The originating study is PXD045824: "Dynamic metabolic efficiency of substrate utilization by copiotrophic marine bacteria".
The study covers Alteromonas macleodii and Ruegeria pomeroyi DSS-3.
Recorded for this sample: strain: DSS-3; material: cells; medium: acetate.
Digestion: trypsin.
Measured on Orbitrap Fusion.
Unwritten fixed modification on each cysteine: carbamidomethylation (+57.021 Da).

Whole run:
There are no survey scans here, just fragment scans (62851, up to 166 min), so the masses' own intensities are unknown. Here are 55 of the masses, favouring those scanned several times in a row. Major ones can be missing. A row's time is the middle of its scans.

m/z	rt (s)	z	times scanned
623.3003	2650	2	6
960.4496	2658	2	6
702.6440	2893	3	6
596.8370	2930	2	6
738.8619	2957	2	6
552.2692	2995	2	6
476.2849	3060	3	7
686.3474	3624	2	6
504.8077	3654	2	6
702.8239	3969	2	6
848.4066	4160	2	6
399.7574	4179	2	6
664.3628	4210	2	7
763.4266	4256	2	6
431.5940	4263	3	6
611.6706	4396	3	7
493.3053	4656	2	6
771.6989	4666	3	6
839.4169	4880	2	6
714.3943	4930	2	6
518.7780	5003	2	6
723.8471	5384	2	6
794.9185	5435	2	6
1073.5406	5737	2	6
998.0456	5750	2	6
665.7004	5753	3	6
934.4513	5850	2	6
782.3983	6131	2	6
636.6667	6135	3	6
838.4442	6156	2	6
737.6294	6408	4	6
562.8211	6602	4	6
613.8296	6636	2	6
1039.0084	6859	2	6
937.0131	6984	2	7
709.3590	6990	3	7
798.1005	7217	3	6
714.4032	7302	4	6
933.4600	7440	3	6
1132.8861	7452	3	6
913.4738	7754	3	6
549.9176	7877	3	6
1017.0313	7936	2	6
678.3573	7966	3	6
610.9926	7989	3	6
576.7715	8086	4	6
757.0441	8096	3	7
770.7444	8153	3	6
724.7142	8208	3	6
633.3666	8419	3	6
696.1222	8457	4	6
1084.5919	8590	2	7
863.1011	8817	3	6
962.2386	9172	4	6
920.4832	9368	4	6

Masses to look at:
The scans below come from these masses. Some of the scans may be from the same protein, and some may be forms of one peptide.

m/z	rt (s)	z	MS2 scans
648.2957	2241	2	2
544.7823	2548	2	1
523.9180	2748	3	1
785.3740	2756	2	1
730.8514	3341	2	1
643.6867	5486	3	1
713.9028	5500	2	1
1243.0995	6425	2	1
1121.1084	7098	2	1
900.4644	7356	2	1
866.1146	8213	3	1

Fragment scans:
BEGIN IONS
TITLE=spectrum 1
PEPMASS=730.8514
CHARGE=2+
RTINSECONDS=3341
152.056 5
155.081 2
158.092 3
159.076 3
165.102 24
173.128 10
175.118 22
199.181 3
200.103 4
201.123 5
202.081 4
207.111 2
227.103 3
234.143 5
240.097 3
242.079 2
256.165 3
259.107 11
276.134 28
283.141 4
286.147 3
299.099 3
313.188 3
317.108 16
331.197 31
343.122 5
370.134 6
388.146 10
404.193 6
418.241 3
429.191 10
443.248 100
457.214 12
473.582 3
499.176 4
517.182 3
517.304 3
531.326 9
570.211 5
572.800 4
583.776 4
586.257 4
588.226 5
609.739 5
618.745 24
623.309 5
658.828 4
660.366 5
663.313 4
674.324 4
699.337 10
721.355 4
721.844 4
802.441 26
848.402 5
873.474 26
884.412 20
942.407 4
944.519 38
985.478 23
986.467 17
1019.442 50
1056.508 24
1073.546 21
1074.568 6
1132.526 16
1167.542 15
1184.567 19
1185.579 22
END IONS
Assigned peaks:
y3 418.24
y4 531.33
y5 660.37
y7 802.44
y8 873.47
y9 944.52
y10 1073.55
y11²⁺ 572.80
y13²⁺ 658.83
b3 202.08
b4 317.11
b5 388.15
b6 517.18
b7 588.23
b4-H2O 299.10
b5-H2O 370.13
b6-H2O 499.18
b7-H2O 570.21
parent-H2O²⁺ 721.84
Rank 1: SGGDAEAAAAELRDK
Est. probability: 0.99
Source protein: Quaternary amine transport ATP-binding protein (SPO1132, Q5LUC2)

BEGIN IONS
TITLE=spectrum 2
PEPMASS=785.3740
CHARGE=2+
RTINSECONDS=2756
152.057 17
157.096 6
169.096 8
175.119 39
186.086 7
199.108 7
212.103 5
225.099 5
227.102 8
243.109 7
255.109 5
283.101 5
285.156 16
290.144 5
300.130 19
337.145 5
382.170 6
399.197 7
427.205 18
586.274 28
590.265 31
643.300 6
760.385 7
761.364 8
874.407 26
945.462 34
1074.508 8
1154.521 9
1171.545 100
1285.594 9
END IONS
Assigned peaks:
y1 175.12
y2 290.14
y3 427.21
y4 590.27
y6 760.39
y7 874.41
y8 945.46
y9 1074.51
y10 1171.55
y10²⁺ 586.27
y11 1285.59
y11²⁺ 643.30
b2 157.10
b3 285.16
b4 399.20
y10-NH3 1154.52
b4-NH3 382.17
int. GQ 186.09
int. PE-CO 199.11
int. NP 212.10
int. PE 227.10
int. QN 243.11
int. GQN 300.13
Rank 1: VGQNPEANAVYHDR
Est. probability: 0.99
Source protein: Permease, YjgP/YjgQ family (SPO2454, Q5LQN4)

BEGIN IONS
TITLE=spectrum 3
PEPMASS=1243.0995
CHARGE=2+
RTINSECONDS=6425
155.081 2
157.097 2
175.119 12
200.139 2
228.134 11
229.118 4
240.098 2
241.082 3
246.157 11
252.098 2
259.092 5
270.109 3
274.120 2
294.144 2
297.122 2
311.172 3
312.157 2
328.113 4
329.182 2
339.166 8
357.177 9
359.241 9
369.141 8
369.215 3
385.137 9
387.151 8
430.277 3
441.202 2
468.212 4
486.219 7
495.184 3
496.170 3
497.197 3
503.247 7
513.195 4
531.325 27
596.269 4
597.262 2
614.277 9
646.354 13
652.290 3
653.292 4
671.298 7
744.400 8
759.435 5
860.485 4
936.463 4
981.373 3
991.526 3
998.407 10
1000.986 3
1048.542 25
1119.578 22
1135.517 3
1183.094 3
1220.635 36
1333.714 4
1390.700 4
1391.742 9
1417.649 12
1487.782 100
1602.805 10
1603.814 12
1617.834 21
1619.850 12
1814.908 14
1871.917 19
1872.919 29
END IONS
Assigned peaks:
y1 175.12
y2 246.16
y3 359.24
y4 430.28
y5 531.33
y6 646.35
y7 759.44
y8 860.49
y9 991.53
y10 1048.54
y11 1119.58
y12 1220.64
y13 1333.71
y15 1487.78
y15²⁺ 744.40
y16 1602.81
y18 1814.91
y19 1871.92
y19²⁺ 936.46
b3 228.13
b4 357.18
b5 486.22
b6 614.28
b7 671.30
b10 998.41
b4-H2O 339.17
b5-H2O 468.21
b6-H2O 596.27
b7-H2O 653.29
b10-NH3 981.37
a3 200.14
a4 329.18
int. GP 155.08
int. GV 157.10
int. VE 229.12
int. EE-H2O 241.08
int. EE 259.09
int. GPD 270.11
int. PDD 328.11
int. EEQ-H2O 369.14
int. PGLT 369.22
int. GPDD 385.14
int. EEQ 387.15
y16 iso1 1603.81
y19 iso1 1872.92
Rank 1: AGVEEQGPDDPGLTAGMTLDTALAR
Est. probability: 0.99
Source protein: Quaternary amine transport ATP-binding protein (SPO1132, Q5LUC2)

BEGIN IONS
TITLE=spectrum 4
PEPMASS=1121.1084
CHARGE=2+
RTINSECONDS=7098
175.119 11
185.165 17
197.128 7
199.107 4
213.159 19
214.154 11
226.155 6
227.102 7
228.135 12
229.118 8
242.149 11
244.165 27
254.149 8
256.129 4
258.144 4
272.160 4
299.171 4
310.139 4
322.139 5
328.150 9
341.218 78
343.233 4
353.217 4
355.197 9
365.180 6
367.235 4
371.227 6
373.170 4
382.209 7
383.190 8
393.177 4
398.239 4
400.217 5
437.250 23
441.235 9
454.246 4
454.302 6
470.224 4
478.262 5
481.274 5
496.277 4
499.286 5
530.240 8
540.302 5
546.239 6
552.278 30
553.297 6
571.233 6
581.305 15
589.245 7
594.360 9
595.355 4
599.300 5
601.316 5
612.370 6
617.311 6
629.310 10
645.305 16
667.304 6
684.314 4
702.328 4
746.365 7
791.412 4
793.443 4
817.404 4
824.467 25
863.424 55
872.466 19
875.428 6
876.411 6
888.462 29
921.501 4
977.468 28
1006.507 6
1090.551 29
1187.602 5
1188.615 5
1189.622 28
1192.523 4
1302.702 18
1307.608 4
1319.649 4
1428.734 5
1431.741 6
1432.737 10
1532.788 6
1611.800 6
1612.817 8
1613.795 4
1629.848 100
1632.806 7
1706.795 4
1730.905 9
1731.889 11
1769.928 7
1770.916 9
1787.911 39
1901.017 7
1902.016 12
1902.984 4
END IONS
Assigned peaks:
y1 175.12
y3 437.25
y4 552.28
y5 667.30
y7 863.42
y8 977.47
y9 1090.55
y10 1189.62
y11 1302.70
y12 1431.74
y13 1532.79
y14 1629.85
y15 1730.91
y16 1787.91
b2 213.16
b3 341.22
b4 454.30
b6 612.37
y14-NH3 1612.82
b6-H2O 594.36
b8-NH3 793.44
b9-H2O 921.50
a2 185.17
int. PV 197.13
int. TP 199.11
int. QI-CO 214.15
int. VQ 228.14
int. QI 242.15
int. IGT-H2O 254.15
int. GTP 256.13
int. IGT 272.16
int. QIG 299.17
int. PTE-H2O 310.14
int. PTE 328.15
int. VQIG 398.24
int. QIGT 400.22
int. PTEI 441.24
int. PTEIV 540.30
y12 iso1 1432.74
Rank 1: IVQIGTPTEIVLNPVDDYVR
Est. probability: 0.99
Source protein: Quaternary amine transport ATP-binding protein (SPO1132, Q5LUC2)

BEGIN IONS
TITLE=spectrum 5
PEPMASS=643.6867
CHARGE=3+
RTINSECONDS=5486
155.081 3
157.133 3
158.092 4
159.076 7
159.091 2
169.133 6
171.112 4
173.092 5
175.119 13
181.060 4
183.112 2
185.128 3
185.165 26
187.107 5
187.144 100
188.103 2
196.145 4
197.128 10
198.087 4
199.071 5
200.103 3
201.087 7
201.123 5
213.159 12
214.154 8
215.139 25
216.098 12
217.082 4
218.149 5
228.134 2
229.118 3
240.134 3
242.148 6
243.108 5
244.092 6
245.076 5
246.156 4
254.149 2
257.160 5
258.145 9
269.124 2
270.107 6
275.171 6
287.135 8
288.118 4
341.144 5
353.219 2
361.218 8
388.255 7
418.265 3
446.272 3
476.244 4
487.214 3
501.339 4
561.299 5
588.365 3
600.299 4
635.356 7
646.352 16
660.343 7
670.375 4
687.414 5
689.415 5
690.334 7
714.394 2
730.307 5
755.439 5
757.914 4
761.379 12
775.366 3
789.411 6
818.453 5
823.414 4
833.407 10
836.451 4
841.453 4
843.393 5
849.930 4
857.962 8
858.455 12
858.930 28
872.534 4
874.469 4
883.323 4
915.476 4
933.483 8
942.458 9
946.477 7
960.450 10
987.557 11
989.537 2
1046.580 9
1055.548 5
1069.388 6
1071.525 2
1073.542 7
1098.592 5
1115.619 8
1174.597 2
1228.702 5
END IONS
Assigned peaks:
y2 275.17
y3 388.26
y4 501.34
y5 687.41
y7 872.53
y8 987.56
y9 1115.62
y10 1228.70
y12²⁺ 714.39
y13²⁺ 757.91
y15²⁺ 857.96
b2 215.14
y2-H2O 257.16
y2-NH3 258.15
y9-NH3 1098.59
y11-NH3²⁺ 670.38
b2-H2O 197.13
a2 187.14
int. SAQ-H2O 269.12
int. AES-H2O 270.11
int. SAQ 287.14
int. AES 288.12
W immonium 159.09
Rank 1: TIAESAQLQDGKWLLQK
Est. probability: 0.99
Source protein: Permease, YjgP/YjgQ family (SPO2454, Q5LQN4)

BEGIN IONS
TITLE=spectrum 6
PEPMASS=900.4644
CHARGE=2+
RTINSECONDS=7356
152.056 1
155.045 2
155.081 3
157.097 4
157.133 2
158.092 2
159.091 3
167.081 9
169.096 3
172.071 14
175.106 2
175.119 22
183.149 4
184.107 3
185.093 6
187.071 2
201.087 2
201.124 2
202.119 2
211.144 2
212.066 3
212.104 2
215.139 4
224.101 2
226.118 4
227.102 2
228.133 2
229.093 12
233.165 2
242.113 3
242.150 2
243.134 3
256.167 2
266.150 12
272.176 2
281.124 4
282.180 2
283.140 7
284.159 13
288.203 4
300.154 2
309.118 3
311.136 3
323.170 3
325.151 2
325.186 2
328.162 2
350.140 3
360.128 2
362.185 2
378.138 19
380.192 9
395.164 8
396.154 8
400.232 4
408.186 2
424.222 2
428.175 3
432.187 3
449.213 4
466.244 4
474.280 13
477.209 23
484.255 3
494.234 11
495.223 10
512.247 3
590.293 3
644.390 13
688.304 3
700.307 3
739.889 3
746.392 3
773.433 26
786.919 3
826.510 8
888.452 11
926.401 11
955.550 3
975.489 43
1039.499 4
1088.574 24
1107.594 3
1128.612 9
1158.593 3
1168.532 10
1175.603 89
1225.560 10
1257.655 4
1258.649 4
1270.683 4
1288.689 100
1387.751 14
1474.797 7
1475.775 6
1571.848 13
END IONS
Assigned peaks:
y1 175.12
y2 288.20
y3 474.28
y5 644.39
y6 773.43
y7 888.45
y8 975.49
y9 1088.57
y10 1175.60
y11 1288.69
y12 1387.75
y13 1474.80
y14 1571.85
b2 172.07
b3 229.09
b6 512.25
y1-NH3 158.09
y10-NH3 1158.59
y11-H2O 1270.68
b2-NH3 155.05
b3-NH3 212.07
b4-NH3 309.12
b5-H2O 395.16
b5-NH3 396.15
b6-H2O 494.23
b6-NH3 495.22
a6 484.26
int. GP 155.08
int. PS-CO 157.10
int. PS-H2O 167.08
int. PS 185.09
int. EG 187.07
int. LS 201.12
int. GGP 212.10
int. GPS-H2O 224.10
int. GPS 242.11
int. PSV-H2O 266.15
int. PSV 284.16
int. EGL 300.15
W immonium 159.09
Rank 1: NGGPSVLSLSDEGLWLR
Est. probability: 0.99
Source protein: Permease, YjgP/YjgQ family (SPO2454, Q5LQN4)

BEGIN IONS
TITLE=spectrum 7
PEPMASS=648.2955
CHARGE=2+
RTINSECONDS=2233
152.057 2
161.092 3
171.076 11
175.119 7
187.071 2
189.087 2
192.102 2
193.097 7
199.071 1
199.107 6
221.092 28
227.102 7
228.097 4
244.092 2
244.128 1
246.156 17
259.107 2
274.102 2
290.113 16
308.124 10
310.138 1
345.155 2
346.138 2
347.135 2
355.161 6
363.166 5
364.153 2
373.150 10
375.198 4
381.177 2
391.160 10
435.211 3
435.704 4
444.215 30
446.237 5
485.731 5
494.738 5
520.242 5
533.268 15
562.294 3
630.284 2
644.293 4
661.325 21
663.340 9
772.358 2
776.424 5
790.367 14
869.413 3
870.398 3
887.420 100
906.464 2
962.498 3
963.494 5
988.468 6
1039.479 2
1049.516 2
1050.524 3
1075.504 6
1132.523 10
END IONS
Assigned peaks:
y1 175.12
y2 246.16
y3 375.20
y4 446.24
y5 533.27
y6 661.33
y7 790.37
y8 887.42
y8²⁺ 444.22
y9 988.47
y9²⁺ 494.74
y10 1075.50
y11 1132.52
b2 221.09
b3 308.12
y6-NH3 644.29
y7-H2O 772.36
y8-H2O 869.41
y8-NH3 870.40
y8-H2O²⁺ 435.21
y8-NH3²⁺ 435.70
y9-H2O²⁺ 485.73
b3-H2O 290.11
b4-H2O 391.16
a2 193.10
int. ST-CO 161.09
int. ST-H2O 171.08
int. ST 189.09
int. TP 199.11
int. PE 227.10
int. PEQ 355.16
Rank 1: YGSTPEQSAEAR
Est. probability: 0.99
Source protein: Thioredoxin domain protein, DsbA family (SPO1390, Q5LTM3)

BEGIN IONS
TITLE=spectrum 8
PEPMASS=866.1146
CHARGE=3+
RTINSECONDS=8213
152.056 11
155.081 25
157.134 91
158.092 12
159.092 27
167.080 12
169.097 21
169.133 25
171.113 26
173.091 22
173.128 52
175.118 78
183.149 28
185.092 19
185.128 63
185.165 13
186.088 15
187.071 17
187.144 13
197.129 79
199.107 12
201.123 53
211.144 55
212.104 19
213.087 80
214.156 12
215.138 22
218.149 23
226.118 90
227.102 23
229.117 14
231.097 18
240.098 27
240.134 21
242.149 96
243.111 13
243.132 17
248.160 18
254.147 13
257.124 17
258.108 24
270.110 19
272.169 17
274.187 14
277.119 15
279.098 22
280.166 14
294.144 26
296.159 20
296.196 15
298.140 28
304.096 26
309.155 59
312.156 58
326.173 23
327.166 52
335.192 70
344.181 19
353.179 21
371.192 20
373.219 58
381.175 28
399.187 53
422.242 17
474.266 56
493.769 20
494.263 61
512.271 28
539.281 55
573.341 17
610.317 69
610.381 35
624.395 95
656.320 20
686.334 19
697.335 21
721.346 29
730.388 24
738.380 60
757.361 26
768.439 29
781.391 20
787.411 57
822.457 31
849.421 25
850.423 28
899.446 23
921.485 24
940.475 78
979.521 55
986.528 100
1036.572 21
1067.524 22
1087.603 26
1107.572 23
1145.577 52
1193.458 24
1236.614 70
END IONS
Assigned peaks:
y2 248.16
y3 335.19
y5 539.28
y6 610.32
y7 738.38
y9 979.52
y10 1107.57
y11 1236.61
b2 231.10
y3-H2O²⁺ 159.09
y7-NH3 721.35
y8-NH3 849.42
y14-NH3²⁺ 781.39
b2-H2O 213.09
b3-H2O 312.16
b4-H2O 399.19
b5-H2O 512.27
int. QAG 257.12
int. PQT-H2O 309.16
int. DLP 326.17
int. PQT 327.17
int. TIE 344.18
int. IEQ-H2O 353.18
int. IEQ 371.19
y8-NH3 iso1 850.42
Rank 1: ETVSIYDLPQTIEQLQQAGFSTK
Est. probability: 0.90
Source protein: Permease, YjgP/YjgQ family (SPO2454, Q5LQN4)

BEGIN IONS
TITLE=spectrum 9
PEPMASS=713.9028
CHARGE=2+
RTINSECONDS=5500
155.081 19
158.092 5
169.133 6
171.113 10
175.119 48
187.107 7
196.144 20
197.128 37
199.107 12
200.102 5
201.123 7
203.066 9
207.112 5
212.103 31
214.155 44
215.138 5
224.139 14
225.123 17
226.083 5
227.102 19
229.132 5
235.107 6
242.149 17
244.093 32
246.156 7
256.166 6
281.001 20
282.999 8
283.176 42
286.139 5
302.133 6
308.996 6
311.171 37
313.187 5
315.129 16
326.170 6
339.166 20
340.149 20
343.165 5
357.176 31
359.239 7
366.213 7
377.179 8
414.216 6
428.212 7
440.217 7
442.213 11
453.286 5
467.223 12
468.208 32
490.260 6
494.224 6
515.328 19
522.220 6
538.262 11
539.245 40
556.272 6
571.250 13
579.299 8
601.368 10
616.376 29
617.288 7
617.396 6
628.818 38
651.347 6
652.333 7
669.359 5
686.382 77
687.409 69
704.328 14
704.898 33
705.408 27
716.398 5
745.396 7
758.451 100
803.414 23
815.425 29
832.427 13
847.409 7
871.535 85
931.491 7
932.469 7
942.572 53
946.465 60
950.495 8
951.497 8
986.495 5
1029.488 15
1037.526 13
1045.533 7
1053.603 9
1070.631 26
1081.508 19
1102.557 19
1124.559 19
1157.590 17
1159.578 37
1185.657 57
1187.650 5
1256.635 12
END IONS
Assigned peaks:
y1 175.12
y2 246.16
y3 359.24
y5 515.33
y6 616.38
y7 687.41
y8 758.45
y9 871.54
y10 942.57
y11 1070.63
y12 1185.66
b2 242.15
b3 357.18
b5 556.27
b6 669.36
y1-NH3 158.09
y2-NH3 229.13
y11-NH3 1053.60
b2-H2O 224.14
b2-NH3 225.12
b3-H2O 339.17
b3-NH3 340.15
b4-H2O 467.22
b4-NH3 468.21
b5-H2O 538.26
b5-NH3 539.25
b6-H2O 651.35
b6-NH3 652.33
b10-H2O 951.50
a2 214.16
parent-H2O²⁺ 704.90
int. QA 200.10
int. DQ 244.09
int. ALA 256.17
int. QAL 313.19
int. DQA 315.13
int. LDQA 428.21
Rank 1: QLDQALAATGVLAR
Est. probability: 0.99
Source protein: Thioredoxin domain protein, DsbA family (SPO1390, Q5LTM3)
Likely interfering peptide: SDVSSFSDAELLR (2+, m/z 713.34): b2 203.07, b3 302.13, y5 601.37, y8 950.50, y9 1037.53, y10 1124.56

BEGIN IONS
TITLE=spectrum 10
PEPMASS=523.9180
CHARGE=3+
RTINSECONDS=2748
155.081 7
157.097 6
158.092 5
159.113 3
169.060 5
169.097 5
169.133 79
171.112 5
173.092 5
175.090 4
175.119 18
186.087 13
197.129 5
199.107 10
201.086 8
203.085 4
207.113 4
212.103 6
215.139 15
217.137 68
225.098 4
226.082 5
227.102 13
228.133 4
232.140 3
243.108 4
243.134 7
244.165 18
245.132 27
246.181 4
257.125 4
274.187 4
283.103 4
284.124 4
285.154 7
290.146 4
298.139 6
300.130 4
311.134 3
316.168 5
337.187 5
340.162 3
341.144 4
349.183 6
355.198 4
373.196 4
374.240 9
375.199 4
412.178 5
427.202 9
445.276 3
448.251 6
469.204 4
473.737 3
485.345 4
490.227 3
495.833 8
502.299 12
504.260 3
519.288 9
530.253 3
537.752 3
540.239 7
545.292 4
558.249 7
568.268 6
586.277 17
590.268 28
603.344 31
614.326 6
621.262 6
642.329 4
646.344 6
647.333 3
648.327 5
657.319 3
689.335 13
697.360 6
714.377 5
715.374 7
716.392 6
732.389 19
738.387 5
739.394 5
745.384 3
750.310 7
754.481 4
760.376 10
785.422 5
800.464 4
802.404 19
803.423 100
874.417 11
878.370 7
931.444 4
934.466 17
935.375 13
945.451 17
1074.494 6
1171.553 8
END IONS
Same neutral mass as scan 2, in a different charge state and at about the same time. Shared peaks include that scan's y3, y4, y6, y7, y8, y9, y10 and y10²⁺.
Assigned peaks:
y1 175.12
y2 290.15
y3 427.20
y4 590.27
y5 689.34
y6 760.38
y7 874.42
y8 945.45
y9 1074.49
y9²⁺ 537.75
y10 1171.55
y10²⁺ 586.28
b2 157.10
b3 285.15
y1-NH3 158.09
Rank 1: VGQNPEANAVYHDR
Est. probability: 0.99
Source protein: Permease, YjgP/YjgQ family (SPO2454, Q5LQN4)
Likely interfering peptide: LMAETGAGAVK (2+, m/z 524.28): b2 245.13, y2 246.18, b3 316.17, y4 374.24, y5 445.28, y6 502.30, y7 603.34, y8 732.39, y9 803.42, y10 934.47

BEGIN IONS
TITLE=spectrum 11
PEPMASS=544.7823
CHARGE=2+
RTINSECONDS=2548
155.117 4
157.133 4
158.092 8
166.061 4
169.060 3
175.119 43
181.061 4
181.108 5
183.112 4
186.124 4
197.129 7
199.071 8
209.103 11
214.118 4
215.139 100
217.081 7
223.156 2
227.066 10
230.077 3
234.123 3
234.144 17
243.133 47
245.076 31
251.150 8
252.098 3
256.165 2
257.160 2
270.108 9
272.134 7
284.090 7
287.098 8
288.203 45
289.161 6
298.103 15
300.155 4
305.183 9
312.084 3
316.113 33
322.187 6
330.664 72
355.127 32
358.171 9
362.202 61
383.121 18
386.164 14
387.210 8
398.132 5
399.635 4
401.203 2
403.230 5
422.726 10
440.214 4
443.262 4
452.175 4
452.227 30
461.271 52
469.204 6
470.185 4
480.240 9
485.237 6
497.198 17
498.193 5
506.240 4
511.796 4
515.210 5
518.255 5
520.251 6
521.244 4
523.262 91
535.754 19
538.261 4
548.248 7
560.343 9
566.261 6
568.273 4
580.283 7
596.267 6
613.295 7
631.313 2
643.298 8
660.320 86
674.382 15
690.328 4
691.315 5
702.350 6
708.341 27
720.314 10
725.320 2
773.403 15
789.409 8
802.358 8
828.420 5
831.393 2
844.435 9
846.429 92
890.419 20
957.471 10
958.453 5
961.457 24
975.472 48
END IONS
Assigned peaks:
y2 234.14
y3 305.18
y4 362.20
y5 461.27
y6 560.34
y7 674.38
y8 789.41
y9 846.43
y10 975.47
b2 243.13
b3 300.16
y5-H2O 443.26
y9-H2O 828.42
y10-H2O 957.47
y10-NH3 958.45
a2 215.14
int. VVG 256.17
int. GDN 287.10
int. GDNV 386.16
Rank 1: IEGDNVVGASK
Est. probability: 0.99
Source protein: Quaternary amine transport ATP-binding protein (SPO1132, Q5LUC2)
Likely interfering peptide: EDALHAYNR (2+, m/z 544.76): y1 175.12, b2 245.08, y2 289.16, b3 316.11, y3 452.23, y4 523.26, y5 660.32, y6 773.40

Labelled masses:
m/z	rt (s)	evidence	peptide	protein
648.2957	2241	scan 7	YGSTPEQSAEAR	Thioredoxin domain protein, DsbA family (Q5LTM3)
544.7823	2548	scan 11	IEGDNVVGASK	Quaternary amine transport ATP-binding protein (Q5LUC2)
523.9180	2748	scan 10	VGQNPEANAVYHDR	Permease, YjgP/YjgQ family (Q5LQN4)
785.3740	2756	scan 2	VGQNPEANAVYHDR	Permease, YjgP/YjgQ family (Q5LQN4)
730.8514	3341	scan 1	SGGDAEAAAAELRDK	Quaternary amine transport ATP-binding protein (Q5LUC2)
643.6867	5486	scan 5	TIAESAQLQDGKWLLQK	Permease, YjgP/YjgQ family (Q5LQN4)
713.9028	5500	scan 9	QLDQALAATGVLAR	Thioredoxin domain protein, DsbA family (Q5LTM3)
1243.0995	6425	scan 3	AGVEEQGPDDPGLTAGMTLDTALAR	Quaternary amine transport ATP-binding protein (Q5LUC2)
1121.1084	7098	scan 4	IVQIGTPTEIVLNPVDDYVR	Quaternary amine transport ATP-binding protein (Q5LUC2)
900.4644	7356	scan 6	NGGPSVLSLSDEGLWLR	Permease, YjgP/YjgQ family (Q5LQN4)
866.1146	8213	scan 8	ETVSIYDLPQTIEQLQQAGFSTK	Permease, YjgP/YjgQ family (Q5LQN4)

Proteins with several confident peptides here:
- Scans 1, 3, 4 and 11: 4 peptides of Quaternary amine transport ATP-binding protein (SPO1132, Q5LUC2). These scans cover residues 33-47, 96-106, 252-271 and 291-315 of its 350 residues.
- Scans 2, 5, 6, 8 and 10: 4 peptides of Permease, YjgP/YjgQ family (SPO2454, Q5LQN4). These scans cover residues 137-153, 193-209, 217-230 and 250-272 of its 365 residues.
- Scans 7 and 9: 2 peptides of Thioredoxin domain protein, DsbA family (SPO1390, Q5LTM3). These scans cover residues 29-42 and 69-80 of its 219 residues.